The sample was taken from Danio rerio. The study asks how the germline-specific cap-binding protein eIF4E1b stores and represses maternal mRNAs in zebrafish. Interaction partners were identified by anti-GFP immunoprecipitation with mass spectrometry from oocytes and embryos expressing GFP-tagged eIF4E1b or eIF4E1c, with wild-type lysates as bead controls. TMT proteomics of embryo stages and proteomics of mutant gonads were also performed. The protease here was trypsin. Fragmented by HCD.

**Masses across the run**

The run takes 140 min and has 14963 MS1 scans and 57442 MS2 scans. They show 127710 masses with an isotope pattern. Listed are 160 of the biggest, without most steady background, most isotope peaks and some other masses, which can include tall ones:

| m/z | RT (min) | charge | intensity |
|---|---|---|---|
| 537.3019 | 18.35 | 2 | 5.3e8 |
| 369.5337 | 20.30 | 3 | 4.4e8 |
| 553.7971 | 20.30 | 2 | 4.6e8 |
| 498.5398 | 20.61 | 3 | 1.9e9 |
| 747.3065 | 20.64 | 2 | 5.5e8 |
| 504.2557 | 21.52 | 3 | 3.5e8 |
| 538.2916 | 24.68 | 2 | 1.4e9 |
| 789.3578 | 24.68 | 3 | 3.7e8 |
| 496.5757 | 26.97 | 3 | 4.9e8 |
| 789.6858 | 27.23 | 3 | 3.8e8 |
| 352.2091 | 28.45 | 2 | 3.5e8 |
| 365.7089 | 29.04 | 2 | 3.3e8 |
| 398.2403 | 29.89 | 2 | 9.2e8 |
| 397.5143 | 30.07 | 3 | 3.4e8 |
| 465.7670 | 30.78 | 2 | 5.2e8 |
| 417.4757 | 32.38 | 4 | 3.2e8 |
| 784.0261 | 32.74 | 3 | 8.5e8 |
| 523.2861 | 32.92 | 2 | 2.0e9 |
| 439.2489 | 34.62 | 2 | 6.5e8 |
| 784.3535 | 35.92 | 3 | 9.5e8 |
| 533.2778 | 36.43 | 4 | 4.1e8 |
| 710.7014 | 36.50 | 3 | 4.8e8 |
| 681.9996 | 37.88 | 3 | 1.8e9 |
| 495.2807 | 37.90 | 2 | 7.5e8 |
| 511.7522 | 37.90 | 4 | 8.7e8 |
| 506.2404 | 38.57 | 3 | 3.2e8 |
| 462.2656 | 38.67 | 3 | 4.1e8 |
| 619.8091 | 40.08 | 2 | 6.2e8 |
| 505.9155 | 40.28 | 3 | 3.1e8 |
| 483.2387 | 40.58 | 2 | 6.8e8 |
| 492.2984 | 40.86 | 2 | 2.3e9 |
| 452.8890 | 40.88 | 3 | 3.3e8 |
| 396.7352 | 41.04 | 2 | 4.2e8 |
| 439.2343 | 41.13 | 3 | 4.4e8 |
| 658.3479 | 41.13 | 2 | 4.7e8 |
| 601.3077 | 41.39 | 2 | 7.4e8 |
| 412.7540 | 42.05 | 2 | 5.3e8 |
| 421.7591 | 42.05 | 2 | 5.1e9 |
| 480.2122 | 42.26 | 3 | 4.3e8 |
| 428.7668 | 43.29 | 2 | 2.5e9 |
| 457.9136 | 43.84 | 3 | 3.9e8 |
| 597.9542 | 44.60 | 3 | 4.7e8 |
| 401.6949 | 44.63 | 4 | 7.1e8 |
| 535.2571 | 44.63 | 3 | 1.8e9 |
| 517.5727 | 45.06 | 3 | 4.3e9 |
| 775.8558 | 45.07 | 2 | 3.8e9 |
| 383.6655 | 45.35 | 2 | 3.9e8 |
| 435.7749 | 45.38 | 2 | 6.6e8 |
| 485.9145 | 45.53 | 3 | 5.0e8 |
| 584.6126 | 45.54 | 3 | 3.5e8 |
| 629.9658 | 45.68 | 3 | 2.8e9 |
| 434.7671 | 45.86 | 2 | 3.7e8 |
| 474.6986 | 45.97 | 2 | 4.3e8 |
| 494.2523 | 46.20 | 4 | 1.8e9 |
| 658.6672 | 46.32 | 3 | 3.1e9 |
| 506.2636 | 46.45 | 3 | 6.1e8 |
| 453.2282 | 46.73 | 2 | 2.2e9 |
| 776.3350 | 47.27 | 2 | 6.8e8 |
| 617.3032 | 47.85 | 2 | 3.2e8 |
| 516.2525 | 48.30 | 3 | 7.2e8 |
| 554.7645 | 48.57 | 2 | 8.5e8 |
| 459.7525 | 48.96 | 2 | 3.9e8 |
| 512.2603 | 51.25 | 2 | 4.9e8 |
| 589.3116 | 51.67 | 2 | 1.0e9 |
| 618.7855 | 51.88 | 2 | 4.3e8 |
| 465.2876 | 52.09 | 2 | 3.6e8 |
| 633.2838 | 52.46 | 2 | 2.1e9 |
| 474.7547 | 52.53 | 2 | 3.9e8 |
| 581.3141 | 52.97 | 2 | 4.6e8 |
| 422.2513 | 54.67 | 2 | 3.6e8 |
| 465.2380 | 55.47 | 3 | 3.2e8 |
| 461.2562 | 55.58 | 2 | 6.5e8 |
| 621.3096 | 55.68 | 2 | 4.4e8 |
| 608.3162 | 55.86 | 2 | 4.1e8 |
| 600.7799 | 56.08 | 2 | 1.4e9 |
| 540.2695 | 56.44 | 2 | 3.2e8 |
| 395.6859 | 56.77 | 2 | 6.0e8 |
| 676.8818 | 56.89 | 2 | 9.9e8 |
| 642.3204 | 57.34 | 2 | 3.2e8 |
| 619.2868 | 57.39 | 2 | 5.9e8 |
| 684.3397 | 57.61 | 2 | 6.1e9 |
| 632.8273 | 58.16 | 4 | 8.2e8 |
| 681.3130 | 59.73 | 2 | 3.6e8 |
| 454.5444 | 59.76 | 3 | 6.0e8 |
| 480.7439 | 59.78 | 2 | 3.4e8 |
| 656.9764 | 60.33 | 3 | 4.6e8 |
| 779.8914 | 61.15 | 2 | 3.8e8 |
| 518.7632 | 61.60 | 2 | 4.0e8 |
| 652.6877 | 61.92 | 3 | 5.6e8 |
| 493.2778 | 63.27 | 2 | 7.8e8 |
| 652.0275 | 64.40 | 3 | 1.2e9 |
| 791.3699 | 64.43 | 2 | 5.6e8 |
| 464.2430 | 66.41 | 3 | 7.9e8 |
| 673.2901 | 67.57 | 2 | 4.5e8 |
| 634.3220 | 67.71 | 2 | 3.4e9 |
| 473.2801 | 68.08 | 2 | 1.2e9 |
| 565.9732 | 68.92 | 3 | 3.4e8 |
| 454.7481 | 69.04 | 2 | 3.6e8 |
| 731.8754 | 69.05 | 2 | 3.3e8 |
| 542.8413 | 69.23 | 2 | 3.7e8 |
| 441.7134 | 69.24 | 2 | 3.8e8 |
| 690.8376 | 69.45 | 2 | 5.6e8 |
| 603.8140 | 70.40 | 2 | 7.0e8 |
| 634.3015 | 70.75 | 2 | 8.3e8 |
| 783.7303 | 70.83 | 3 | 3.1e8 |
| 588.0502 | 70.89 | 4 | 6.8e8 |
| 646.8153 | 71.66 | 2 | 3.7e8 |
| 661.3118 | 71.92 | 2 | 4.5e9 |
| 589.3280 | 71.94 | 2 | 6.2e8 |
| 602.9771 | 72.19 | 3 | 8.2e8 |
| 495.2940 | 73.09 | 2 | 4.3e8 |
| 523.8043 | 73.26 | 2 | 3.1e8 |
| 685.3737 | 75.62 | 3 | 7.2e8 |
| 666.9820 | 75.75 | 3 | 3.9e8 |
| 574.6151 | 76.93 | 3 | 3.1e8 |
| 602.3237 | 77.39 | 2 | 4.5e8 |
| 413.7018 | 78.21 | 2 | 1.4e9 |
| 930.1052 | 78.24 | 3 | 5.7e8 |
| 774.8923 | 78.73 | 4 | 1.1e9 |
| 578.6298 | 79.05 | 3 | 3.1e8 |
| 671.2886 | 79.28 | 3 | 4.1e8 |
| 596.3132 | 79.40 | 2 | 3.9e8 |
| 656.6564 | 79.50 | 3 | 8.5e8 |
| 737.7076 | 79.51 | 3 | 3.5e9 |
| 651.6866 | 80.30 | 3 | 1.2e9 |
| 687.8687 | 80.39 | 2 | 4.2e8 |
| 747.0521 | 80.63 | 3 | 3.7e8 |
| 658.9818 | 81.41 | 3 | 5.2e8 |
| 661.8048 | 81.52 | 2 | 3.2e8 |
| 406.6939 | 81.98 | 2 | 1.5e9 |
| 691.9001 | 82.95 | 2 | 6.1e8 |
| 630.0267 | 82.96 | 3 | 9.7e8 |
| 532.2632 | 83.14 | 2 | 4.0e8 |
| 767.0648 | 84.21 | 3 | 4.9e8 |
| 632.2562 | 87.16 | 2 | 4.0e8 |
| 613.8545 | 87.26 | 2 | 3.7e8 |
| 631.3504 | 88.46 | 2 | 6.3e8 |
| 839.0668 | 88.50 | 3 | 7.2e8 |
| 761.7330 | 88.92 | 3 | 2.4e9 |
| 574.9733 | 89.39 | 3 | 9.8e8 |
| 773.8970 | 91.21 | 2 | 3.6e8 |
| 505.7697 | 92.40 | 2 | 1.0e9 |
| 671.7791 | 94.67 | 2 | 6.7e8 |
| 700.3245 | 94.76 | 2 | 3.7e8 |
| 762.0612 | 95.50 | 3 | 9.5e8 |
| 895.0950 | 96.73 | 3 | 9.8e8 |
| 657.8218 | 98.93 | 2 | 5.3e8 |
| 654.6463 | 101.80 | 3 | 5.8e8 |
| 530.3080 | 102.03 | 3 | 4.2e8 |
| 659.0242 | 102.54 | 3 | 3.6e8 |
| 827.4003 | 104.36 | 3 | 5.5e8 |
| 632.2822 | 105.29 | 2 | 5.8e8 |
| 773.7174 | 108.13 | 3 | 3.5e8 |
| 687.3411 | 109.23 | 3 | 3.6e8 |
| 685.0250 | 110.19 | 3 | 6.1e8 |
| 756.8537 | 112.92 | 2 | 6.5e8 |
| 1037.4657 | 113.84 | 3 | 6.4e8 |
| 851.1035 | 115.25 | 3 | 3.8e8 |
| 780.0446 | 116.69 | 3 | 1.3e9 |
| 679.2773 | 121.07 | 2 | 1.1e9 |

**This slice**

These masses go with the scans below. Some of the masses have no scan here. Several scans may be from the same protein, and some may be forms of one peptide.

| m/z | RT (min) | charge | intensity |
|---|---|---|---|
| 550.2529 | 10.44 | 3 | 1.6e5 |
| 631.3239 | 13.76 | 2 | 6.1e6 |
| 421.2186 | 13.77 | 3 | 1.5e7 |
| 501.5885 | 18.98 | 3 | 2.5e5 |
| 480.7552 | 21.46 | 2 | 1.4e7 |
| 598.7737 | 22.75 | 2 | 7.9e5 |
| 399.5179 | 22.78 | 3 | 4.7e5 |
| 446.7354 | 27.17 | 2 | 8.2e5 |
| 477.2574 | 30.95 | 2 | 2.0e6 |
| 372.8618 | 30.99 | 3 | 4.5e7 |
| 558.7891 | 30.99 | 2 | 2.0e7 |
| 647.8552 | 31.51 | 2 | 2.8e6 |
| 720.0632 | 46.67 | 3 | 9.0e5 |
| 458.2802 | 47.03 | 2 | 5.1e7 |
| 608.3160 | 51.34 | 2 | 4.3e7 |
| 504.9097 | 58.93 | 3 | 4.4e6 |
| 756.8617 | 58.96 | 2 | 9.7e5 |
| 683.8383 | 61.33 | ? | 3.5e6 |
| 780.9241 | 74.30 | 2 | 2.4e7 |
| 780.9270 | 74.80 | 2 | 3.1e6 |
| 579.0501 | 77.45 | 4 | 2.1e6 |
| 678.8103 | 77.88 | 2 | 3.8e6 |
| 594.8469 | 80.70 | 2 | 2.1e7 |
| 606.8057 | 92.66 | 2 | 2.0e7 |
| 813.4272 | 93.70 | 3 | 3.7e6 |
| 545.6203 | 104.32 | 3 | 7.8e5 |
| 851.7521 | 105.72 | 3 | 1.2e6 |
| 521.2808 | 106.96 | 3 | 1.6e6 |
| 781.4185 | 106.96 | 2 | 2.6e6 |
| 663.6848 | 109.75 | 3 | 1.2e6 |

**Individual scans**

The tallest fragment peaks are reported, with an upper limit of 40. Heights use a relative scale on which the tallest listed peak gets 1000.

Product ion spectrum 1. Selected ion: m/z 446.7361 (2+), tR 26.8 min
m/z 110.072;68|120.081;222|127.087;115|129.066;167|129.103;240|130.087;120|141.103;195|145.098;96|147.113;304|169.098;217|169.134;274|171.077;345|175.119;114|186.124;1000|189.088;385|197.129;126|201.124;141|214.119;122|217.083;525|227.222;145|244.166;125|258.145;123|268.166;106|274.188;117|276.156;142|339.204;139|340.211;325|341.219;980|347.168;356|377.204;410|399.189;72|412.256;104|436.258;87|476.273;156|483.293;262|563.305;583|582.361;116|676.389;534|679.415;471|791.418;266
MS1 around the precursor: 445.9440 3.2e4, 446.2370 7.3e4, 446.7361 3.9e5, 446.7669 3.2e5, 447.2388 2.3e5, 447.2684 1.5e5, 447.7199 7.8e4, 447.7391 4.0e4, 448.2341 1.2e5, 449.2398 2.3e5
Annotation:
147.113 → y1
276.156 → y2
377.204 → y3
476.273 → y4
563.305 → y5
676.389 → y6
791.418 → y7
217.083 → b2
129.103 → y1-H2O
130.087 → y1-NH3
258.145 → y2-H2O
399.189 → b4-H2O
189.088 → a2
Candidate sequences:
- TDLSVTEK, 99%

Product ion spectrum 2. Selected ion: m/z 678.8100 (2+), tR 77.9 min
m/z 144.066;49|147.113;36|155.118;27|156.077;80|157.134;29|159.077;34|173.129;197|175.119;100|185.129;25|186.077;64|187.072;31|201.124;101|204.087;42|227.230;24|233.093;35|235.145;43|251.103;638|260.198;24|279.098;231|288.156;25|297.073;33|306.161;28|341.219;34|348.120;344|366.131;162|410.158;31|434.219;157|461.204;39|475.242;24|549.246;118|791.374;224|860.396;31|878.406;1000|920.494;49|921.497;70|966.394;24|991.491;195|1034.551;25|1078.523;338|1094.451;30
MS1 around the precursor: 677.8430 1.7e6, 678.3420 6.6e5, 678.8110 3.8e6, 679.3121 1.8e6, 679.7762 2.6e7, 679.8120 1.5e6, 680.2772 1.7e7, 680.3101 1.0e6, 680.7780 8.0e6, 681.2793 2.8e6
Annotation:
175.119 → y1
306.161 → y2
434.219 → y3
549.246 → y4
791.374 → y6
878.406 → y7
991.491 → y8
1078.523 → y9
279.098 → b2
366.131 → b3
860.396 → y7-H2O
348.120 → b3-H2O
461.204 → b4-H2O
251.103 → a2
173.129 → int. SI-CO
201.124 → int. SI
288.156 → int. SIS
Candidate sequences:
- DYSISLEDQMR, 99%

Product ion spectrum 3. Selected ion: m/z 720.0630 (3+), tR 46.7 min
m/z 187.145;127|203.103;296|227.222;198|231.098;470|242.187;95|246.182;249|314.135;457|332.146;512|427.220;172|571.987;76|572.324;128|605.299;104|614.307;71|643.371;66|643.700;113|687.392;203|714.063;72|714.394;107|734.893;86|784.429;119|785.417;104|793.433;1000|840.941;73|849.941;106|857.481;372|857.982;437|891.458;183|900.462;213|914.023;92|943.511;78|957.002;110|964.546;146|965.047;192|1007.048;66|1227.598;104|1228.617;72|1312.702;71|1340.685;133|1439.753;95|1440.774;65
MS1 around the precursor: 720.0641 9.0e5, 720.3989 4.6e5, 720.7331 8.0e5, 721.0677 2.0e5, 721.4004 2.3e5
Annotation:
246.182 → y2
687.392 → y13²⁺
793.433 → y15²⁺
857.481 → y16²⁺
914.023 → y17²⁺
964.546 → y18²⁺
643.371 → y18³⁺
231.098 → b2
332.146 → b3
1340.685 → b12
849.941 → b16²⁺
900.462 → b17²⁺
957.002 → b18²⁺
784.429 → y15-H2O²⁺
314.135 → b3-H2O
427.220 → b4-H2O
840.941 → b16-H2O²⁺
891.458 → b17-H2O²⁺
203.103 → a2
714.063 → precursor-H2O³⁺
714.394 → precursor-NH3³⁺
242.187 → int. IK
643.700 → y18³⁺ iso1
857.982 → y16²⁺ iso1
965.047 → y18²⁺ iso1
Candidate sequences:
- TETIKPDSQSRPSGLTTLVK, 90%

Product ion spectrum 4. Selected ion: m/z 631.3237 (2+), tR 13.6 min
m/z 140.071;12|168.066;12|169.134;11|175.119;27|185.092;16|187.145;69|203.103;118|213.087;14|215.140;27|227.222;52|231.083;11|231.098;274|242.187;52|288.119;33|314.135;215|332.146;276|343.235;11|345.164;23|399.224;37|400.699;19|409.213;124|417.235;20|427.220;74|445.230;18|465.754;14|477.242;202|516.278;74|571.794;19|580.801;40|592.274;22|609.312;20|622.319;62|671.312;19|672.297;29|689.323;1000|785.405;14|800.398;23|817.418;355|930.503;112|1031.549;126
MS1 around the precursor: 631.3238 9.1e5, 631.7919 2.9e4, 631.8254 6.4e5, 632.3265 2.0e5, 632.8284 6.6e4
Against scan 3, this peptide measures about 896.53 Da lighter. The peaks in common include scan 3's b2 and b3. Shifted by that mass, divided by the ion's charge: scan 3's y15²⁺ to 345.164 (y6²⁺ here), y16²⁺ to 409.213 (y7²⁺ here), y17²⁺ to 465.754 (y8²⁺ here), y18²⁺ to 516.278 (y9²⁺ here).
Annotation:
175.119 → y1
477.242 → y4
592.274 → y5
689.323 → y6
345.164 → y6²⁺
817.418 → y7
409.213 → y7²⁺
930.503 → y8
465.754 → y8²⁺
1031.549 → y9
516.278 → y9²⁺
580.801 → y10²⁺
231.098 → b2
332.146 → b3
445.230 → b4
785.405 → b7
671.312 → y6-H2O
672.297 → y6-NH3
800.398 → y7-NH3
400.699 → y7-NH3²⁺
571.794 → y10-H2O²⁺
213.087 → b2-H2O
314.135 → b3-H2O
427.220 → b4-H2O
203.103 → a2
417.235 → a4
622.319 → precursor-H2O²⁺
187.145 → int. TI-CO
215.140 → int. TI
242.187 → int. IK
343.235 → int. TIK
Candidate sequences:
- TETIKPDSQSR, 99%

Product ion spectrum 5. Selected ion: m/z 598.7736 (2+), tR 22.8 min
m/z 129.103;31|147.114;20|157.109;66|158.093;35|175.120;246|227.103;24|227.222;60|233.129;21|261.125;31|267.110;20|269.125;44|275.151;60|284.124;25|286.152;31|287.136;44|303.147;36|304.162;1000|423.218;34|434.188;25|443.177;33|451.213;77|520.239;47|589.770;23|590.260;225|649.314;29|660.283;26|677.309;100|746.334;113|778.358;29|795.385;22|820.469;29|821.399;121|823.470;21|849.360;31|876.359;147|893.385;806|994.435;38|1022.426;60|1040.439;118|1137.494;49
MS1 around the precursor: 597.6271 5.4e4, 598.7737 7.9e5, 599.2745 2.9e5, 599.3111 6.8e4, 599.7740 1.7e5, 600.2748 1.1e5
Annotation:
175.120 → y1
304.162 → y2
520.239 → y4
746.334 → y6
1040.439 → y8
451.213 → b3
677.309 → b5
778.358 → b6
893.385 → b7
1022.426 → b8
157.109 → y1-H2O
158.093 → y1-NH3
286.152 → y2-H2O
287.136 → y2-NH3
303.147 → b2-NH3
434.188 → b3-NH3
660.283 → b5-NH3
876.359 → b7-NH3
423.218 → a3
649.314 → a5
994.435 → a8
589.770 → precursor-H2O²⁺
590.260 → precursor-NH3²⁺
227.103 → int. PE
443.177 → int. PETD
Candidate sequences:
- RYMPETDER, 99%

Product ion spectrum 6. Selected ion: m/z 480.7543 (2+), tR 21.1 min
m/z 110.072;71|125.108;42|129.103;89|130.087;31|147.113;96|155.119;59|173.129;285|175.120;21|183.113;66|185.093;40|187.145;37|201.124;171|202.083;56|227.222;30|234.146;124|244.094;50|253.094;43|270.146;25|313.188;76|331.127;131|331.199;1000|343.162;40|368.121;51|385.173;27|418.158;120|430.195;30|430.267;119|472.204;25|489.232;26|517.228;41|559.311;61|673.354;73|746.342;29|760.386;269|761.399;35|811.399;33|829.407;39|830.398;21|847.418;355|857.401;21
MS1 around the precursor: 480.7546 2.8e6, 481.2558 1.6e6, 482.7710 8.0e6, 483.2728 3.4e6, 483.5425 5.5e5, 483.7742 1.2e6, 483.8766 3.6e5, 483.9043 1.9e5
Annotation:
147.113 → y1
234.146 → y2
331.199 → y3
430.267 → y4
559.311 → y5
673.354 → y6
760.386 → y7
847.418 → y8
201.124 → b2
129.103 → y1-H2O
130.087 → y1-NH3
313.188 → y3-H2O
829.407 → y8-H2O
830.398 → y8-NH3
183.113 → b2-H2O
270.146 → b3-H2O
385.173 → b4-NH3
173.129 → a2
185.093 → int. PS
202.083 → int. SN
244.094 → int. NE
331.127 → int. SNE
343.162 → int. NEV
418.158 → int. SSNE
430.195 → int. SNEV
Candidate sequences:
- LSSNEVPSK, 99%

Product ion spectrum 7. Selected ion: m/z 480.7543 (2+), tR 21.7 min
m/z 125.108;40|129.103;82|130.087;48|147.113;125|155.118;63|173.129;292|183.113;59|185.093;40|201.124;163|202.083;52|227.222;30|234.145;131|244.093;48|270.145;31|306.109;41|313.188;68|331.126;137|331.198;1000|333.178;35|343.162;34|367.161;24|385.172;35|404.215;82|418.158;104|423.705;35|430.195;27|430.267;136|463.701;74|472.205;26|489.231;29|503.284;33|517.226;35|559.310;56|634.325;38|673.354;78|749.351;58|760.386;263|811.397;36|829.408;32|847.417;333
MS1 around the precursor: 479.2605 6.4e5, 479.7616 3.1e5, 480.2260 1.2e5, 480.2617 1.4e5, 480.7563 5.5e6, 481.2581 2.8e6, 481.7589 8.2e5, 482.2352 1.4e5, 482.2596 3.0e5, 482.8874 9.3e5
The same precursor as scan 6. Recurring here: scan 6's y1, y2, y3, y4, y5, y6, y7 and y8.
Annotation:
147.113 → y1
234.145 → y2
331.198 → y3
430.267 → y4
559.310 → y5
673.354 → y6
760.386 → y7
847.417 → y8
201.124 → b2
129.103 → y1-H2O
130.087 → y1-NH3
313.188 → y3-H2O
829.408 → y8-H2O
183.113 → b2-H2O
270.145 → b3-H2O
385.172 → b4-NH3
173.129 → a2
185.093 → int. PS
202.083 → int. SN
244.093 → int. NE
331.126 → int. SNE
343.162 → int. NEV
418.158 → int. SSNE
430.195 → int. SNEV
Candidate sequences:
- LSSNEVPSK, 99%
Another precursor seems to contribute: NPDMVAGEK, charge 2, m/z 480.73; its peaks: y3 333.178, y4 404.215, y5 503.284, y6 634.325, y7 749.351

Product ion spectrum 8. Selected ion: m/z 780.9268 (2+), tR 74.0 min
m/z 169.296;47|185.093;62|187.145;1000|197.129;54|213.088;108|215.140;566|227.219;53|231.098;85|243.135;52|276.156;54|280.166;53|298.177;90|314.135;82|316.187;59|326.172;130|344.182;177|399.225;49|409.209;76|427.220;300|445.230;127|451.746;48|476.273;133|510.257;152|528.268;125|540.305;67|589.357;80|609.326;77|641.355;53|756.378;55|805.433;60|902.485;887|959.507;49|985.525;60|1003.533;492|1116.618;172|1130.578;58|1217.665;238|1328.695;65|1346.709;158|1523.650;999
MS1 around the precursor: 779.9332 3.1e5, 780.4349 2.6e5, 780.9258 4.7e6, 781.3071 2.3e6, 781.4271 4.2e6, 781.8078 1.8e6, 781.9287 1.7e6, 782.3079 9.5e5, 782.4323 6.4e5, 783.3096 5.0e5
Annotation:
276.156 → y2
476.273 → y4
589.357 → y5
805.433 → y7
902.485 → y8
451.746 → y8²⁺
1003.533 → y9
1116.618 → y10
1217.665 → y11
1346.709 → y12
215.140 → b2
344.182 → b3
445.230 → b4
985.525 → y9-H2O
1328.695 → y12-H2O
197.129 → b2-H2O
326.172 → b3-H2O
427.220 → b4-H2O
540.305 → b5-H2O
641.355 → b6-H2O
187.145 → a2
316.187 → a3
185.093 → int. PS
213.088 → int. ET-H2O
231.098 → int. ET
243.135 → int. LE
314.135 → int. PSE
399.225 → int. LTPS
528.268 → int. PSELT
Candidate sequences:
- TLETLTPSELTVEK, 99%

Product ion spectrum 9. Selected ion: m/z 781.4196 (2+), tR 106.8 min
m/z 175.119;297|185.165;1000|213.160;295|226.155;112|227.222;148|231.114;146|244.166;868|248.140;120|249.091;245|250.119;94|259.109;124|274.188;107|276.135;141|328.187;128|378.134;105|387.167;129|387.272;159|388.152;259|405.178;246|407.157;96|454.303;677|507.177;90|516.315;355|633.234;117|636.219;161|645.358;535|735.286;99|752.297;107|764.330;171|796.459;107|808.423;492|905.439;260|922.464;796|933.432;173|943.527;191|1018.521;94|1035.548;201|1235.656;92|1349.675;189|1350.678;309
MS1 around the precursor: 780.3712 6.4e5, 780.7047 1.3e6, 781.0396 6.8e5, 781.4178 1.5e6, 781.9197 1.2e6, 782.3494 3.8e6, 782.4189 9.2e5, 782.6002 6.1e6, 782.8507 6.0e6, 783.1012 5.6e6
Annotation:
244.166 → y2
454.303 → y4
796.459 → y7
943.527 → y8
1349.675 → y12
213.160 → b2
328.187 → b3
226.155 → y2-H2O
185.165 → a2
407.157 → int. DSGF
1350.678 → y12 iso1
Candidate sequences:
- LVDSGFFDNIPLPK, 90%

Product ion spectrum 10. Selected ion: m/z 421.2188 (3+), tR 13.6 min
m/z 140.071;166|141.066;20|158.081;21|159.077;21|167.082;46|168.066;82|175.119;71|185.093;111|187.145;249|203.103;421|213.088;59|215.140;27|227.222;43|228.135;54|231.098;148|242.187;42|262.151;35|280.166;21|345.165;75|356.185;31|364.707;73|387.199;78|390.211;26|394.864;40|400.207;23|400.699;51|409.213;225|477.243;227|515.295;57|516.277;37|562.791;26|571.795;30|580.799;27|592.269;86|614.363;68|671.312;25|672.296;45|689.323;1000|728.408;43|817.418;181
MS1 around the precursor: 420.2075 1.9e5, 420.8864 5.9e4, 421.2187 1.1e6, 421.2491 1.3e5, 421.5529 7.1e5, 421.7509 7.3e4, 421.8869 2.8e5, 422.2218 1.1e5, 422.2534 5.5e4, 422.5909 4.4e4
Same neutral mass as scan 4, at another charge and at about the same time. Shared peaks include scan 4's y4, y5, y6, y6²⁺, y7, y7²⁺, y9²⁺ and y10²⁺.
Annotation:
175.119 → y1
262.151 → y2
390.211 → y3
477.243 → y4
592.269 → y5
689.323 → y6
345.165 → y6²⁺
817.418 → y7
409.213 → y7²⁺
516.277 → y9²⁺
580.799 → y10²⁺
231.098 → b2
671.312 → y6-H2O
672.296 → y6-NH3
400.207 → y7-H2O²⁺
400.699 → y7-NH3²⁺
571.795 → y10-H2O²⁺
213.088 → b2-H2O
203.103 → a2
187.145 → int. TI-CO
215.140 → int. TI
242.187 → int. IK
Candidate sequences:
- TETIKPDSQSR, 99%

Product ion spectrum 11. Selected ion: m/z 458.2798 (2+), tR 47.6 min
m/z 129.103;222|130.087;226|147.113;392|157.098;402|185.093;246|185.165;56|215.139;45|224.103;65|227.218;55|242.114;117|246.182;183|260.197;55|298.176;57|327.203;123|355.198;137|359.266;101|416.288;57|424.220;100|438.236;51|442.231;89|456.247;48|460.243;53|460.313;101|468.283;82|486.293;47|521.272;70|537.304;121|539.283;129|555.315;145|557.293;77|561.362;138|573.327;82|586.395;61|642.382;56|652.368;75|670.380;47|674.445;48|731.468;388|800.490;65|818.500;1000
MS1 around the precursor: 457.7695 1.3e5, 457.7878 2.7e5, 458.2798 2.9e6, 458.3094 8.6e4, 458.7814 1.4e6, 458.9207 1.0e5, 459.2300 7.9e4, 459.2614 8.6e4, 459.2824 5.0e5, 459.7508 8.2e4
Annotation:
147.113 → y1
246.182 → y2
359.266 → y3
460.313 → y4
561.362 → y5
674.445 → y6
731.468 → y7
818.500 → y8
185.093 → b2
242.114 → b3
355.198 → b4
456.247 → b5
557.293 → b6
670.380 → b7
129.103 → y1-H2O
130.087 → y1-NH3
800.490 → y8-H2O
224.103 → b3-H2O
438.236 → b5-H2O
539.283 → b6-H2O
652.368 → b7-H2O
157.098 → a2
327.203 → a4
642.382 → a7
215.139 → int. LT
Candidate sequences:
- PSGLTTLVK, 99%

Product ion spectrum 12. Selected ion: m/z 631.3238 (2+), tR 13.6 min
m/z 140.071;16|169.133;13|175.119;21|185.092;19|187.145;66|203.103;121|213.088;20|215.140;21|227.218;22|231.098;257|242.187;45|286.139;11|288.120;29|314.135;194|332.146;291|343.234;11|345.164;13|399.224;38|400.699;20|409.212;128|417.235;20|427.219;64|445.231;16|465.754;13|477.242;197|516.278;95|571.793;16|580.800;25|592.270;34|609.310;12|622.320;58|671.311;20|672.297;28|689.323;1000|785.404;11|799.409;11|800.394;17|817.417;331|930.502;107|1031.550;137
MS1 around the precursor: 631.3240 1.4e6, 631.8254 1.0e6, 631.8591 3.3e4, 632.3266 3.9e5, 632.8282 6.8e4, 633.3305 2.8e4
The same precursor as scan 4 and at about the same time. Recurring here: that scan's y6²⁺, y7, y7²⁺, y8, y8²⁺, y9, y9²⁺ and y10²⁺.
Annotation:
175.119 → y1
477.242 → y4
592.270 → y5
689.323 → y6
345.164 → y6²⁺
817.417 → y7
409.212 → y7²⁺
930.502 → y8
465.754 → y8²⁺
1031.550 → y9
516.278 → y9²⁺
580.800 → y10²⁺
231.098 → b2
332.146 → b3
445.231 → b4
785.404 → b7
671.311 → y6-H2O
672.297 → y6-NH3
799.409 → y7-H2O
800.394 → y7-NH3
400.699 → y7-NH3²⁺
571.793 → y10-H2O²⁺
213.088 → b2-H2O
314.135 → b3-H2O
427.219 → b4-H2O
203.103 → a2
417.235 → a4
622.320 → precursor-H2O²⁺
187.145 → int. TI-CO
215.140 → int. TI
242.187 → int. IK
343.234 → int. TIK
Candidate sequences:
- TETIKPDSQSR, 99%

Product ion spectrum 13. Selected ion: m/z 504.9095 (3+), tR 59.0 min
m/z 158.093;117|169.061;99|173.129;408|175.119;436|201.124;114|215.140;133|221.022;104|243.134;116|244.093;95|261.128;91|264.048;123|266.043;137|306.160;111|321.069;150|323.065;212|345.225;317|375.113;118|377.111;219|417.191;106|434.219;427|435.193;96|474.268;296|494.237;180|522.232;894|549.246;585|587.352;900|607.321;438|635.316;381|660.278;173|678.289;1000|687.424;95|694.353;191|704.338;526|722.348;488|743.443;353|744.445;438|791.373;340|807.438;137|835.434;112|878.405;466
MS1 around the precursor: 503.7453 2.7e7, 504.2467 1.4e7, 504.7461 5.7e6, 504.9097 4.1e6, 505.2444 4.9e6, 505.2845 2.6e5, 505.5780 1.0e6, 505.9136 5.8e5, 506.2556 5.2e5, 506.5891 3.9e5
Compared with scan 2, this peptide measures about 156.10 Da heavier. The peaks in common include that scan's y1, y2, y3, y4, y6 and y7. Shifted by that mass: that scan's b3 to 522.232 (b4 here).
Annotation:
175.119 → y1
306.160 → y2
434.219 → y3
549.246 → y4
678.289 → y5
791.373 → y6
878.405 → y7
522.232 → b4
635.316 → b5
722.348 → b6
835.434 → b7
158.093 → y1-NH3
660.278 → y5-H2O
417.191 → b3-H2O
704.338 → b6-H2O
494.237 → a4
607.321 → a5
694.353 → a6
807.438 → a7
173.129 → int. SI-CO
201.124 → int. SI
215.140 → int. LE-CO
243.134 → int. LE
244.093 → int. DQ
Candidate sequences:
- RDYSISLEDQMR, 99%

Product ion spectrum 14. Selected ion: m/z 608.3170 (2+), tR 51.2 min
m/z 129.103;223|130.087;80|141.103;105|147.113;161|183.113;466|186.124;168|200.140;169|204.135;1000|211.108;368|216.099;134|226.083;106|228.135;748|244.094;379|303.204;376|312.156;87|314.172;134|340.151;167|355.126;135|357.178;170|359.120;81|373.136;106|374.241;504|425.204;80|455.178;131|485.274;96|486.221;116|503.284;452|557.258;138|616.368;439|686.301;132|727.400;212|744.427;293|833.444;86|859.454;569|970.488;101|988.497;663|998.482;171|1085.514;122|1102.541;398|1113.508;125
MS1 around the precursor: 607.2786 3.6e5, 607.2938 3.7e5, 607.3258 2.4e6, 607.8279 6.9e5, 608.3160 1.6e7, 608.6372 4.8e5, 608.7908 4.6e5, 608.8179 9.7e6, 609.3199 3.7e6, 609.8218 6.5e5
Annotation:
147.113 → y1
204.135 → y2
303.204 → y3
374.241 → y4
503.284 → y5
616.368 → y6
744.427 → y7
859.454 → y8
988.497 → y9
1102.541 → y10
228.135 → b2
357.178 → b3
129.103 → y1-H2O
130.087 → y1-NH3
186.124 → y2-H2O
485.274 → y5-H2O
727.400 → y7-NH3
970.488 → y9-H2O
1085.514 → y10-NH3
211.108 → b2-NH3
340.151 → b3-NH3
455.178 → b4-NH3
200.140 → a2
216.099 → int. NE-CO
226.083 → int. NE-H2O
244.094 → int. NE
314.172 → int. LEA
355.126 → int. EDQ-H2O
359.120 → int. NED
373.136 → int. EDQ
486.221 → int. EDQL
Candidate sequences:
- LNEDQLEAVGK, 99%

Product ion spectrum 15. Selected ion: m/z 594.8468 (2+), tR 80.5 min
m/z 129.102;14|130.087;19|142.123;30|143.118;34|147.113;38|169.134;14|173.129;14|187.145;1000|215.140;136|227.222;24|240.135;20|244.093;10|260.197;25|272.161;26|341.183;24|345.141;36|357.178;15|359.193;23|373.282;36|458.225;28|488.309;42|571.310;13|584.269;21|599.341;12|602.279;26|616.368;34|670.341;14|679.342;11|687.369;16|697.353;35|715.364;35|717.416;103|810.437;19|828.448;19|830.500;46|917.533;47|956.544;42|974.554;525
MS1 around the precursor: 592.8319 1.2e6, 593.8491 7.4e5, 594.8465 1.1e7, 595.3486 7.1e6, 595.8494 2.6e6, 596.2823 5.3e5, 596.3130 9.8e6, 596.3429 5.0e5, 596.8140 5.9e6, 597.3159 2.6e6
Annotation:
147.113 → y1
260.197 → y2
373.282 → y3
488.309 → y4
616.368 → y5
717.416 → y6
830.500 → y7
917.533 → y8
974.554 → y9
215.140 → b2
272.161 → b3
359.193 → b4
129.102 → y1-H2O
130.087 → y1-NH3
599.341 → y5-NH3
956.544 → y9-H2O
341.183 → b4-H2O
187.145 → a2
244.093 → int. QD
345.141 → int. TQD
357.178 → int. QDL
458.225 → int. LTQD
Candidate sequences:
- TIGSLTQDLLK, 99%

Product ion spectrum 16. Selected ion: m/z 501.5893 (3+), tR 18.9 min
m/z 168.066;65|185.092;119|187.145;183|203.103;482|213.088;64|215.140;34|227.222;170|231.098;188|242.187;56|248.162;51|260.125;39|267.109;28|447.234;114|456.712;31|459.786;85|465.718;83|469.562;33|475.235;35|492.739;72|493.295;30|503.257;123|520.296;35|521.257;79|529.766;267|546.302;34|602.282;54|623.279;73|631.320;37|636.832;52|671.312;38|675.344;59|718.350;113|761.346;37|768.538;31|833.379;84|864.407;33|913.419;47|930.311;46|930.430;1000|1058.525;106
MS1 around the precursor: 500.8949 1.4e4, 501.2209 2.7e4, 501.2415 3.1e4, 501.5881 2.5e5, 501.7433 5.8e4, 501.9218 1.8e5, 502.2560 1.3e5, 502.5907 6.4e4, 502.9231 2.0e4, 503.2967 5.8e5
Compared with scan 10, this peptide measures about 241.11 Da heavier. Shared peaks include that scan's b2. Shifted by that mass: scan 10's y2 to 503.257 (y5 here), y3 to 631.320 (y6 here), y4 to 718.350 (y7 here), y5 to 833.379 (y8 here), y6 to 930.430 (y9 here).
Annotation:
260.125 → y3
503.257 → y5
631.320 → y6
718.350 → y7
833.379 → y8
930.430 → y9
465.718 → y9²⁺
1058.525 → y10
529.766 → y10²⁺
636.832 → y12²⁺
231.098 → b2
456.712 → y9-H2O²⁺
521.257 → y10-NH3²⁺
213.088 → b2-H2O
203.103 → a2
185.092 → int. PS
187.145 → int. TI-CO
215.140 → int. TI
242.187 → int. IK
671.312 → int. PDSQSR
Candidate sequences:
- TETIKPDSQSRPSG, 99%

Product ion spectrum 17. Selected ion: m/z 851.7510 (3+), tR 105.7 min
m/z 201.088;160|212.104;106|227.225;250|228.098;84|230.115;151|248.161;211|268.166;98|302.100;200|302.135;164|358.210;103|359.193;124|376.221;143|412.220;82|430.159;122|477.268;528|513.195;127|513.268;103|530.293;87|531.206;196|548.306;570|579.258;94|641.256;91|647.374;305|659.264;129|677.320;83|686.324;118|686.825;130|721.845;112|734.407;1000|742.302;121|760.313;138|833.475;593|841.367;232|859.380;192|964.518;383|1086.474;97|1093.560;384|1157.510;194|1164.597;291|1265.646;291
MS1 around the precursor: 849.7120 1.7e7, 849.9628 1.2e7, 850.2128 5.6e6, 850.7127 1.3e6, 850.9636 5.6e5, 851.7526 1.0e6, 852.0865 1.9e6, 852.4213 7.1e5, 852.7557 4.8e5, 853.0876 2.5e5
Annotation:
248.161 → y2
376.221 → y3
477.268 → y4
548.306 → y5
647.374 → y6
734.407 → y7
833.475 → y8
964.518 → y9
1093.560 → y10
1164.597 → y11
1265.646 → y12
302.100 → b3
430.159 → b4
531.206 → b5
659.264 → b6
760.313 → b7
859.380 → b8
358.210 → y3-H2O
359.193 → y3-NH3
530.293 → y5-H2O
513.195 → b5-H2O
641.256 → b6-H2O
742.302 → b7-H2O
841.367 → b8-H2O
1086.474 → b11-H2O
1157.510 → b12-H2O
201.088 → int. AE
212.104 → int. QT-H2O
230.115 → int. QT
302.135 → int. TAE
Candidate sequences:
- DGEQTQTVTGSALTAEMVSVATQTK, 99%

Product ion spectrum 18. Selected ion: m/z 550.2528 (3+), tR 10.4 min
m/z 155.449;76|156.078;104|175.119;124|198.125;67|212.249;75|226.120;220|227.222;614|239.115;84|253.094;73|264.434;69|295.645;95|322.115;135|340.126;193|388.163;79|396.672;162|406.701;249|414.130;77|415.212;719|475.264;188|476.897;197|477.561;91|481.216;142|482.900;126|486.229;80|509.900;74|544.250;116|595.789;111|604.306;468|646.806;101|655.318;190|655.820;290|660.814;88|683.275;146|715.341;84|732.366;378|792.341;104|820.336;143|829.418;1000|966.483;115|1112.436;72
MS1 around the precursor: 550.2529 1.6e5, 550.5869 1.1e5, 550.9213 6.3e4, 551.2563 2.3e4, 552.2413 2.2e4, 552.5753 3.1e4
Annotation:
175.119 → y1
475.264 → y4
604.306 → y5
732.366 → y6
829.418 → y7
415.212 → y7²⁺
966.483 → y8
655.318 → y11²⁺
482.900 → y12³⁺
340.126 → b3
683.275 → b6
820.336 → b7
715.341 → y6-NH3
406.701 → y7-NH3²⁺
595.789 → y10-H2O²⁺
646.806 → y11-NH3²⁺
322.115 → b3-H2O
792.341 → a7
544.250 → precursor-H2O³⁺
198.125 → int. PQ-CO
226.120 → int. PQ
239.115 → int. HT
253.094 → int. DH
481.216 → int. HTQN
655.820 → y11²⁺ iso1
Candidate sequences:
- SDHTQNHPQENVSR, 99%

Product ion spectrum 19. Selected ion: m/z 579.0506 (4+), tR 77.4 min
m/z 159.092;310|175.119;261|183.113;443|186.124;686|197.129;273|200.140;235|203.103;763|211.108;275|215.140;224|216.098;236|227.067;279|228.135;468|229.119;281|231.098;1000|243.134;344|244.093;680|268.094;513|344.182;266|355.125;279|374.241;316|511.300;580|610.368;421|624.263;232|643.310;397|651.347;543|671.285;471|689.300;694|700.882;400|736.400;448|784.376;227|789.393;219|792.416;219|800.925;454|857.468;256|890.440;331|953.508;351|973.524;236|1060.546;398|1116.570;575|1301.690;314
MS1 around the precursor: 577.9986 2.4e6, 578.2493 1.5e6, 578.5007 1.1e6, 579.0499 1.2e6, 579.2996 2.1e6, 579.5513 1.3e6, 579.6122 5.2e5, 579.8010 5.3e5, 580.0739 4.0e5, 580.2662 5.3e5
Annotation:
374.241 → y3
511.300 → y4
610.368 → y5
953.508 → y8
1116.570 → y9
1301.690 → y11
651.347 → y11²⁺
700.882 → y12²⁺
736.400 → y13²⁺
800.925 → y14²⁺
857.468 → y15²⁺
228.135 → b2
792.416 → y14-NH3²⁺
211.108 → b2-NH3
200.140 → a2
Candidate sequences:
- LNEDQLEAVGKYDEVVHNLK, 99%

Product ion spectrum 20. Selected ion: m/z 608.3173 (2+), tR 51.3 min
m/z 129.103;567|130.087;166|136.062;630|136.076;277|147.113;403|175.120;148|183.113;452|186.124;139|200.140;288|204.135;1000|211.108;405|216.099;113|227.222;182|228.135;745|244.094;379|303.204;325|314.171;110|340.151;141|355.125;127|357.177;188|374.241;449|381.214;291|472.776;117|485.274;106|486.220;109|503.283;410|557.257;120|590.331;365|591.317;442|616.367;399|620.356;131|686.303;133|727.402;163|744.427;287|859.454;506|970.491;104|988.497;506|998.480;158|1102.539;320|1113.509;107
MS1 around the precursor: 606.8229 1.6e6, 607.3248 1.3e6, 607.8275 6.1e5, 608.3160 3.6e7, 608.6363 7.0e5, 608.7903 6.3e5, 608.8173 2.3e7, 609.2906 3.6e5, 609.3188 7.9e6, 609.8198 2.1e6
The same precursor as scan 14 and at about the same time. Recurring here: scan 14's y3, y4, y5, y6, y7, y8, y9 and y10.
Annotation:
147.113 → y1
204.135 → y2
303.204 → y3
374.241 → y4
503.283 → y5
616.367 → y6
744.427 → y7
859.454 → y8
988.497 → y9
1102.539 → y10
228.135 → b2
357.177 → b3
129.103 → y1-H2O
130.087 → y1-NH3
186.124 → y2-H2O
485.274 → y5-H2O
727.402 → y7-NH3
970.491 → y9-H2O
211.108 → b2-NH3
340.151 → b3-NH3
200.140 → a2
216.099 → int. NE-CO
244.094 → int. NE
314.171 → int. LEA
486.220 → int. EDQL
Candidate sequences:
- LNEDQLEAVGK, 99%

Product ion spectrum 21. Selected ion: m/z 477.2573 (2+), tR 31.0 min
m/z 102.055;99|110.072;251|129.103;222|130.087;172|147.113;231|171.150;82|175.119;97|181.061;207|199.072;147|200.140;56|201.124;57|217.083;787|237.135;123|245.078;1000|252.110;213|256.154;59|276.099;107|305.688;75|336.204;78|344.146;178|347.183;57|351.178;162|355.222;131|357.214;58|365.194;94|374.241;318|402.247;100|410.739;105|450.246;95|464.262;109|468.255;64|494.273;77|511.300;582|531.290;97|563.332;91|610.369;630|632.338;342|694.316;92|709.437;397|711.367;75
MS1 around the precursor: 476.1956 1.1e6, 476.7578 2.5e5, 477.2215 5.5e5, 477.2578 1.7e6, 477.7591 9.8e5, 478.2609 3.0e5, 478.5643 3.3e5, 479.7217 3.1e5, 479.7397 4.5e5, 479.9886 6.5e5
Compared with scan 19, the neutral mass is about 1359.67 Da lighter. Shared peaks include that scan's y3, y4 and y5.
Annotation:
147.113 → y1
374.241 → y3
511.300 → y4
256.154 → y4²⁺
610.369 → y5
305.688 → y5²⁺
709.437 → y6
355.222 → y6²⁺
245.078 → b2
344.146 → b3
694.316 → b6
129.103 → y1-H2O
130.087 → y1-NH3
357.214 → y3-NH3
494.273 → y4-NH3
410.739 → y7-H2O²⁺
217.083 → a2
468.255 → precursor-H2O²⁺
237.135 → int. VH
252.110 → int. HN
336.204 → int. VVH
351.178 → int. VHN
365.194 → int. HNL
450.246 → int. VVHN
464.262 → int. VHNL
102.055 → imm. E
110.072 → imm. H
Candidate sequences:
- DEVVHNLK, 99%

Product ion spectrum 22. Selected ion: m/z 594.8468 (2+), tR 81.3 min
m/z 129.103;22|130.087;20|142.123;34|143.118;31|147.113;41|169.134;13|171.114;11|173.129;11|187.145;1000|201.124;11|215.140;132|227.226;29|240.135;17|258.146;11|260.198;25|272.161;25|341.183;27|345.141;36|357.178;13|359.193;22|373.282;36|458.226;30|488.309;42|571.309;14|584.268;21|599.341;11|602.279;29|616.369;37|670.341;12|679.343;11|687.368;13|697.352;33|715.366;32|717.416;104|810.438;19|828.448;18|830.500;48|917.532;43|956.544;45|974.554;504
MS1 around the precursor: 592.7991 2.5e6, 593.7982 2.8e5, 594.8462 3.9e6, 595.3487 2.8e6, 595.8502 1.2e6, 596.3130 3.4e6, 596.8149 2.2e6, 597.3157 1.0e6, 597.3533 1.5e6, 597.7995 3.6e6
Same precursor as scan 15. Shared peaks include that scan's y2, y3, y4, y5, y6, y7, y8 and y9.
Annotation:
147.113 → y1
260.198 → y2
373.282 → y3
488.309 → y4
616.369 → y5
717.416 → y6
830.500 → y7
917.532 → y8
974.554 → y9
215.140 → b2
272.161 → b3
359.193 → b4
129.103 → y1-H2O
130.087 → y1-NH3
599.341 → y5-NH3
956.544 → y9-H2O
341.183 → b4-H2O
187.145 → a2
143.118 → int. IG-CO
171.114 → int. IG
173.129 → int. SL-CO
201.124 → int. SL
240.135 → int. IGS-H2O
258.146 → int. IGS
345.141 → int. TQD
357.178 → int. QDL
458.226 → int. LTQD
Candidate sequences:
- TIGSLTQDLLK, 99%

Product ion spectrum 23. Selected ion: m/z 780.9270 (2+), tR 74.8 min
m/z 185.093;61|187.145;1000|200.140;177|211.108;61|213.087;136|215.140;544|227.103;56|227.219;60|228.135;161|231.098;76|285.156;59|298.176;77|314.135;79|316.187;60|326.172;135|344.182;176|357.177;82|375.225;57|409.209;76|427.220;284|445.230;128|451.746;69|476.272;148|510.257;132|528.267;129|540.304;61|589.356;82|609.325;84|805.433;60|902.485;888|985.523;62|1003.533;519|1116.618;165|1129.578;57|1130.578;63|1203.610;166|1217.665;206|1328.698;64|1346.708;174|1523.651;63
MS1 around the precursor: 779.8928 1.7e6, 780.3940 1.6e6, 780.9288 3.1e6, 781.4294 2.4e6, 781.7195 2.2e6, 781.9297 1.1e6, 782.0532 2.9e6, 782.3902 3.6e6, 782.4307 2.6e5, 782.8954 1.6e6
Same precursor as scan 8. Shared peaks include that scan's y5, y7, y8, y8²⁺, y9, y10, y11 and y12.
Annotation:
375.225 → y3
476.272 → y4
589.356 → y5
805.433 → y7
902.485 → y8
451.746 → y8²⁺
1003.533 → y9
1116.618 → y10
1217.665 → y11
1346.708 → y12
215.140 → b2
344.182 → b3
445.230 → b4
985.523 → y9-H2O
1328.698 → y12-H2O
326.172 → b3-H2O
427.220 → b4-H2O
540.304 → b5-H2O
187.145 → a2
316.187 → a3
185.093 → int. PS
213.087 → int. ET-H2O
231.098 → int. ET
314.135 → int. PSE
528.267 → int. PSELT
Candidate sequences:
- TLETLTPSELTVEK, 99%

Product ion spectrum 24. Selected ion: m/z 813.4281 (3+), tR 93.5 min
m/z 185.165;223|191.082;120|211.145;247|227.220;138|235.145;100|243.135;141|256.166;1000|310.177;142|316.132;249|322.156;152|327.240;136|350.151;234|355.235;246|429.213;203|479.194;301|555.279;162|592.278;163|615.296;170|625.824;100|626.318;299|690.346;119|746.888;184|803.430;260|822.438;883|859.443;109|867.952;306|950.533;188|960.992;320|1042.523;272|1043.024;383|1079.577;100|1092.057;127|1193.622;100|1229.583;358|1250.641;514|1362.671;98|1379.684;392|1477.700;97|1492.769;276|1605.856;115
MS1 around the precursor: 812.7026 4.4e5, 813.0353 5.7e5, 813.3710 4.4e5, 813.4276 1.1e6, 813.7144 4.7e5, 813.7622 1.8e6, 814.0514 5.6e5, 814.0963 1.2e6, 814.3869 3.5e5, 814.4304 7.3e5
Annotation:
310.177 → y2
555.279 → y5
626.318 → y6
822.438 → y8
950.533 → y9
1079.577 → y10
1193.622 → y11
1250.641 → y12
625.824 → y12²⁺
1379.684 → y13
690.346 → y13²⁺
1492.769 → y14
746.888 → y14²⁺
1605.856 → y15
803.430 → y15²⁺
867.952 → y16²⁺
960.992 → y17²⁺
1042.523 → y18²⁺
1092.057 → y19²⁺
256.166 → b3
355.235 → b4
859.443 → y16-NH3²⁺
327.240 → a4
243.135 → int. EL
316.132 → int. WE
322.156 → int. YW-CO
350.151 → int. YW
429.213 → int. WEL
479.194 → int. YWE
592.278 → int. YWEL
1043.024 → y18²⁺ iso1
Candidate sequences:
- AAIVYWELLEGNEKPVAGSTYK, 99%

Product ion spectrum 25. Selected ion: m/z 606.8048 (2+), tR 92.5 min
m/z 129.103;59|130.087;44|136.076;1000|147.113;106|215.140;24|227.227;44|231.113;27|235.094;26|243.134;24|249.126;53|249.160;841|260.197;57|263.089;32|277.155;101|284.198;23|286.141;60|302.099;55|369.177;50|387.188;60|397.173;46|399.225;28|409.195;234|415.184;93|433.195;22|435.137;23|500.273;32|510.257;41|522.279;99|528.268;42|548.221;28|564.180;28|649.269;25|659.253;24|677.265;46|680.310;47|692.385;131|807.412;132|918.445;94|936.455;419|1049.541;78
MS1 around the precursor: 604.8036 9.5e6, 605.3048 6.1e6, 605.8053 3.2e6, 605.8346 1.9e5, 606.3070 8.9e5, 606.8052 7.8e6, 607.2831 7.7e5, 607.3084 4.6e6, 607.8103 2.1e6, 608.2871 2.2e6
Annotation:
147.113 → y1
260.197 → y2
409.195 → y3
522.279 → y4
692.385 → y6
807.412 → y7
936.455 → y8
1049.541 → y9
277.155 → b2
129.103 → y1-H2O
130.087 → y1-NH3
918.445 → y8-H2O
249.160 → a2
215.140 → int. IE-CO
235.094 → int. IC[+45.9877]-CO
243.134 → int. IE
263.089 → int. IC[+45.9877]
284.198 → int. GLI
286.141 → int. DGL
302.099 → int. EDG
399.225 → int. DGLI
415.184 → int. IEDG
433.195 → int. GLIC[+45.9877]
136.076 → imm. Y
Candidate sequences:
- YIEDGLIC[+45.9877]LK, 90%

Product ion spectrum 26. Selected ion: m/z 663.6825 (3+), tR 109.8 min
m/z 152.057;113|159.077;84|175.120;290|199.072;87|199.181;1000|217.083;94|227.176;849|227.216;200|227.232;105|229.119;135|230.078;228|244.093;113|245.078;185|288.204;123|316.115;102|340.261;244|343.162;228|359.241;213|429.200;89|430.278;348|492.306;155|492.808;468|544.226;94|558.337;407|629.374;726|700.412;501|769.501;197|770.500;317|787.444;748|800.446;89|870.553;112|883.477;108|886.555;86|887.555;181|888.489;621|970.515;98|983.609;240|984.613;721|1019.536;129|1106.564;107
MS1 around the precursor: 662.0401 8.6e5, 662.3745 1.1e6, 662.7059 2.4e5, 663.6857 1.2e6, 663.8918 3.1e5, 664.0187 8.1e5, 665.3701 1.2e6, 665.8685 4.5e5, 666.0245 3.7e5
Annotation:
175.120 → y1
288.204 → y2
359.241 → y3
430.278 → y4
558.337 → y5
629.374 → y6
700.412 → y7
787.444 → y8
888.489 → y9
1019.536 → y10
1106.564 → y11
227.176 → b2
340.261 → b3
883.477 → b8
970.515 → b9
199.181 → a2
159.077 → int. SA
217.083 → int. DE-CO
229.119 → int. LD
245.078 → int. DE
316.115 → int. DEA
429.200 → int. LDEA
Candidate sequences:
- IIILDEADSMTSAAQAALR, 99%

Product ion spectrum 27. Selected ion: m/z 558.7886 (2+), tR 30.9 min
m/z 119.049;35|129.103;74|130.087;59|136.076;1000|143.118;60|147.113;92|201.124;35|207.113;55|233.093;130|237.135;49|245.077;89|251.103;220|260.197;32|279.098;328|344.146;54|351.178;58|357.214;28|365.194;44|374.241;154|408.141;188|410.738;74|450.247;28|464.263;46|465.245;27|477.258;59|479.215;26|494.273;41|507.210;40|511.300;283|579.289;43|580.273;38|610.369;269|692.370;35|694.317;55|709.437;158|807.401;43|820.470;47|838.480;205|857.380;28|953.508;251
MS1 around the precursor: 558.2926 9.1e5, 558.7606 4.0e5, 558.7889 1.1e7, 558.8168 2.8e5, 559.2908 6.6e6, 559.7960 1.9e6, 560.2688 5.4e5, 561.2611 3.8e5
Compared with scan 21, the neutral mass is about 163.06 Da heavier. The peaks in common include that scan's y1, y3, y4, y5 and y6. Moved by the same mass: that scan's b2 to 408.141 (b3 here), b3 to 507.210 (b4 here), b6 to 857.380 (b7 here).
Annotation:
147.113 → y1
260.197 → y2
374.241 → y3
511.300 → y4
610.369 → y5
709.437 → y6
838.480 → y7
953.508 → y8
477.258 → y8²⁺
279.098 → b2
408.141 → b3
507.210 → b4
857.380 → b7
129.103 → y1-H2O
130.087 → y1-NH3
357.214 → y3-NH3
494.273 → y4-NH3
820.470 → y7-H2O
410.738 → y7-H2O²⁺
251.103 → a2
479.215 → a4
237.135 → int. VH
245.077 → int. DE
344.146 → int. DEV
351.178 → int. VHN
365.194 → int. HNL
450.247 → int. VVHN
464.263 → int. VHNL
465.245 → int. EVVH
136.076 → imm. Y
Candidate sequences:
- YDEVVHNLK, 99%

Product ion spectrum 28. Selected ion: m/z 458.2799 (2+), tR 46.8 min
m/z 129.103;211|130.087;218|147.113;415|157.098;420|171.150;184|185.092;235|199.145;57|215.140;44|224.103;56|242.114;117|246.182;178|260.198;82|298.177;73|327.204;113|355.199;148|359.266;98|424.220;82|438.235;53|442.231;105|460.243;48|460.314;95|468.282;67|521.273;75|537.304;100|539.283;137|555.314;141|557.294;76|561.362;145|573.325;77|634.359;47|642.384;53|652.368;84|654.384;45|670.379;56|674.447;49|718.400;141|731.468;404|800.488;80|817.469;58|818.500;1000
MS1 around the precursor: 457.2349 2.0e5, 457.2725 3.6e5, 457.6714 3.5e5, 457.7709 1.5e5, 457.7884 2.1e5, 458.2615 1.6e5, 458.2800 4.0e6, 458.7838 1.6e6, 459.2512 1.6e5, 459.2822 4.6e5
The same precursor as scan 11. Shared peaks include that scan's y1, y2, y3, y4, y5, y6, y7 and y8.
Annotation:
147.113 → y1
246.182 → y2
359.266 → y3
460.314 → y4
561.362 → y5
674.447 → y6
731.468 → y7
818.500 → y8
185.092 → b2
242.114 → b3
355.199 → b4
557.294 → b6
670.379 → b7
129.103 → y1-H2O
130.087 → y1-NH3
800.488 → y8-H2O
224.103 → b3-H2O
438.235 → b5-H2O
539.283 → b6-H2O
652.368 → b7-H2O
157.098 → a2
327.204 → a4
642.384 → a7
215.140 → int. LT
Candidate sequences:
- PSGLTTLVK, 99%

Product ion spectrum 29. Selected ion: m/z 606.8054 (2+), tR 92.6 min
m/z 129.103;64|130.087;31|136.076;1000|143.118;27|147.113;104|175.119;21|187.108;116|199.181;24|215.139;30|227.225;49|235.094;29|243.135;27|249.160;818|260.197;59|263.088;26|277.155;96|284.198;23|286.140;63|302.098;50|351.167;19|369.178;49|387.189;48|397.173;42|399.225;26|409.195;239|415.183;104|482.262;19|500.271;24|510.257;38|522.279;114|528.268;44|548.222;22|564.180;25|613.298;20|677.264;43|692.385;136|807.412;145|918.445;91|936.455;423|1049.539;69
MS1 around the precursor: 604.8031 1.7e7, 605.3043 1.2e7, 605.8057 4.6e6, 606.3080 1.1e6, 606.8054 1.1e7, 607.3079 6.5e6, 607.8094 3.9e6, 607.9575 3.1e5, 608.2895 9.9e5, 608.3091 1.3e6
Same precursor as scan 25 and at about the same time. The peaks in common include that scan's y1, y2, y3, y4, y6, y7, y8 and y9.
Annotation:
147.113 → y1
260.197 → y2
409.195 → y3
522.279 → y4
692.385 → y6
807.412 → y7
936.455 → y8
1049.539 → y9
277.155 → b2
129.103 → y1-H2O
130.087 → y1-NH3
918.445 → y8-H2O
249.160 → a2
215.139 → int. IE-CO
235.094 → int. IC[+45.9877]-CO
243.135 → int. IE
263.088 → int. IC[+45.9877]
284.198 → int. GLI
286.140 → int. DGL
302.098 → int. EDG
399.225 → int. DGLI
415.183 → int. IEDG
136.076 → imm. Y
Candidate sequences:
- YIEDGLIC[+45.9877]LK, 90%

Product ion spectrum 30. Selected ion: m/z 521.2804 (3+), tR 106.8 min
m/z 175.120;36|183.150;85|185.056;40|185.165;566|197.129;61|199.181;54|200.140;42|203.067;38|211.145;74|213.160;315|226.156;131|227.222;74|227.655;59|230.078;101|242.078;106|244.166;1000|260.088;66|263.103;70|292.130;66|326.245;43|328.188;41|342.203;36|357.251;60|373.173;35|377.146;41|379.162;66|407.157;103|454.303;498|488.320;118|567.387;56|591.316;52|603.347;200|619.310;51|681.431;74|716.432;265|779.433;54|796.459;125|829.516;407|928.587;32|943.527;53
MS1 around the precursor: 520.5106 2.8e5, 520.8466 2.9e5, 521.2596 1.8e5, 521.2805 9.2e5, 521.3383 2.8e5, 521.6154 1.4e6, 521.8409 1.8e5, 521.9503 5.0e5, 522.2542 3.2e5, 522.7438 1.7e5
The same neutral mass as scan 9, in a different charge state and at about the same time. The peaks in common include scan 9's b2, b3, y2, y4, y7 and y8.
Annotation:
244.166 → y2
357.251 → y3
454.303 → y4
227.655 → y4²⁺
567.387 → y5
681.431 → y6
796.459 → y7
943.527 → y8
213.160 → b2
328.188 → b3
619.310 → b6
226.156 → y2-H2O
779.433 → y7-NH3
185.165 → a2
591.316 → a6
183.150 → int. IP-CO
185.056 → int. DS-H2O
203.067 → int. DS
211.145 → int. IP
230.078 → int. DN
242.078 → int. DSG-H2O
260.088 → int. DSG
263.103 → int. FD
292.130 → int. SGF
377.146 → int. FDN
407.157 → int. DSGF
Candidate sequences:
- LVDSGFFDNIPLPK, 99%

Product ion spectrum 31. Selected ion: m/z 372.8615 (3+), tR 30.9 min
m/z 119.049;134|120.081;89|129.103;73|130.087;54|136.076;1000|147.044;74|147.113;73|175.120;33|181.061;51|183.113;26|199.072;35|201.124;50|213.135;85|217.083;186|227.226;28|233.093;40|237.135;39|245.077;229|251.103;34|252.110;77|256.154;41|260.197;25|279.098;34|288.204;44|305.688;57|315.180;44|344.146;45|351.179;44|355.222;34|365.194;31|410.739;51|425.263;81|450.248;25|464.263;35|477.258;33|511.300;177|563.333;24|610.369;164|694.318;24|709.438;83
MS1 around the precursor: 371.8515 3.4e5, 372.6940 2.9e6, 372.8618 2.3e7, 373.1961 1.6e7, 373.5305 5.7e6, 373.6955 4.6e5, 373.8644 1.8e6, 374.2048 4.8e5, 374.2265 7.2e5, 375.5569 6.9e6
Same neutral mass as scan 27, in a different charge state and at about the same time. Recurring here: scan 27's b2, y1, y2, y4, y5, y6 and y8²⁺.
Annotation:
147.113 → y1
260.197 → y2
511.300 → y4
256.154 → y4²⁺
610.369 → y5
305.688 → y5²⁺
709.438 → y6
355.222 → y6²⁺
477.258 → y8²⁺
279.098 → b2
129.103 → y1-H2O
130.087 → y1-NH3
410.739 → y7-H2O²⁺
251.103 → a2
217.083 → int. DE-CO
237.135 → int. VH
245.077 → int. DE
252.110 → int. HN
344.146 → int. DEV
351.179 → int. VHN
365.194 → int. HNL
450.248 → int. VVHN
464.263 → int. VHNL
136.076 → imm. Y
Candidate sequences:
- YDEVVHNLK, 99%

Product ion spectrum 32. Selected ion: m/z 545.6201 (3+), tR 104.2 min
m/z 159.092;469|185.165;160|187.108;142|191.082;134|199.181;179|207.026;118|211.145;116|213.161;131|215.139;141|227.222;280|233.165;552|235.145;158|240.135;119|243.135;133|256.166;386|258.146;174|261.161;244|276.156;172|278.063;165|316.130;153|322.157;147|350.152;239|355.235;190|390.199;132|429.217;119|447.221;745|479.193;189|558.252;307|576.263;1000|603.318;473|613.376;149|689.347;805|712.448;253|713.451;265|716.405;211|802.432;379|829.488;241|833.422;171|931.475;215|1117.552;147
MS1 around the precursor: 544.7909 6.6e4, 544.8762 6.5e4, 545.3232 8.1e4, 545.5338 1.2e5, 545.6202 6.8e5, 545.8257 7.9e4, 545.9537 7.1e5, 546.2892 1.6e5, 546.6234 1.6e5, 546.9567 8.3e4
Compared with scan 24, this peptide measures about 803.42 Da lighter. Recurring here: scan 24's b3 and b4. Shifted by that mass: that scan's y10 to 276.156 (y2 here), y11 to 390.199 (y3 here), y12 to 447.221 (y4 here), y13 to 576.263 (y5 here), y14 to 689.347 (y6 here).
Annotation:
276.156 → y2
390.199 → y3
447.221 → y4
576.263 → y5
689.347 → y6
802.432 → y7
931.475 → y8
1117.552 → y9
256.166 → b3
355.235 → b4
833.422 → b7
258.146 → y2-H2O
558.252 → y5-H2O
185.165 → int. IV-CO
213.161 → int. IV
215.139 → int. EL-CO
243.135 → int. EL
316.130 → int. WE
322.157 → int. YW-CO
350.152 → int. YW
429.217 → int. WEL
479.193 → int. YWE
159.092 → imm. W
Candidate sequences:
- AAIVYWELLEGNEK, 99%

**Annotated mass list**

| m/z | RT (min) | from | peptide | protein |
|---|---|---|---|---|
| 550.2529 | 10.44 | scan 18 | SDHTQNHPQENVSR | u2af2b |
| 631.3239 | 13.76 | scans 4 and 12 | TETIKPDSQSR | caprin2 |
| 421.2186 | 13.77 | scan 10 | TETIKPDSQSR | caprin2 |
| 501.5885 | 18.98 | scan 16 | TETIKPDSQSRPSG | caprin2 |
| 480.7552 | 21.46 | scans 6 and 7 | LSSNEVPSK | caprin2 |
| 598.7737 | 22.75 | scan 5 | RYMPETDER | caprin2 |
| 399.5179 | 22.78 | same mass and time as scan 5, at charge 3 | RYMPETDER | caprin2 |
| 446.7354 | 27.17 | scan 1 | TDLSVTEK | mov10l1 |
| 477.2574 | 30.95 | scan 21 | DEVVHNLK | caprin2 |
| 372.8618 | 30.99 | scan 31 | YDEVVHNLK | caprin2 |
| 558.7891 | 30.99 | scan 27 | YDEVVHNLK | caprin2 |
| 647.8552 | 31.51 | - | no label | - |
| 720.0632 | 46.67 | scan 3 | TETIKPDSQSRPSGLTTLVK | caprin2 |
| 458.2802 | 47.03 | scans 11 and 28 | PSGLTTLVK | caprin2 |
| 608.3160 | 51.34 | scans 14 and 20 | LNEDQLEAVGK | caprin2 |
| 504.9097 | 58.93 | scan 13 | RDYSISLEDQMR | caprin2 |
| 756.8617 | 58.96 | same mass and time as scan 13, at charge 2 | RDYSISLEDQMR | caprin2 |
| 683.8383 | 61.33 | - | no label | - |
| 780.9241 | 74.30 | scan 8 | TLETLTPSELTVEK | caprin2 |
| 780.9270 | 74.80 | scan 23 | TLETLTPSELTVEK | caprin2 |
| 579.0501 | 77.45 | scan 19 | LNEDQLEAVGKYDEVVHNLK | caprin2 |
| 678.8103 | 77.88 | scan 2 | DYSISLEDQMR | caprin2 |
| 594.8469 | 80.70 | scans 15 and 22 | TIGSLTQDLLK | caprin2 |
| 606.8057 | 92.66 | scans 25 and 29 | YIEDGLIC[+45.9877]LK | caprin2 |
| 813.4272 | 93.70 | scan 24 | AAIVYWELLEGNEKPVAGSTYK | caprin2 |
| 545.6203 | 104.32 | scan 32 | AAIVYWELLEGNEK | caprin2 |
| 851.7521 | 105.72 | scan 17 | DGEQTQTVTGSALTAEMVSVATQTK | mov10l1 |
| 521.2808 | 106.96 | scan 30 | LVDSGFFDNIPLPK | caprin2 |
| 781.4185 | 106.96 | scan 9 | LVDSGFFDNIPLPK | caprin2 |
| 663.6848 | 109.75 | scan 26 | IIILDEADSMTSAAQAALR | rfc4 |

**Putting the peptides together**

- Scans 1 and 17: 2 peptides of RNA helicase (mov10l1, Q08BA5). These scans cover residues 628-660 of its 1106 residues.
- Scans 2, 3, 4, 5, 6, 7, 8, 9, 10, 11, 12, 13, 14, 15, 16, 19, 20, 21, 22, 23, 24, 25, 27, 28, 29, 30, 31 and 32: 18 peptides of Caprin-2 (caprin2, Q5RJ80). These scans cover residues 15-28, 62-71, 97-116, 124-134, 206-217, 219-240, 249-262, 269-297 and 303-311 of its 914 residues.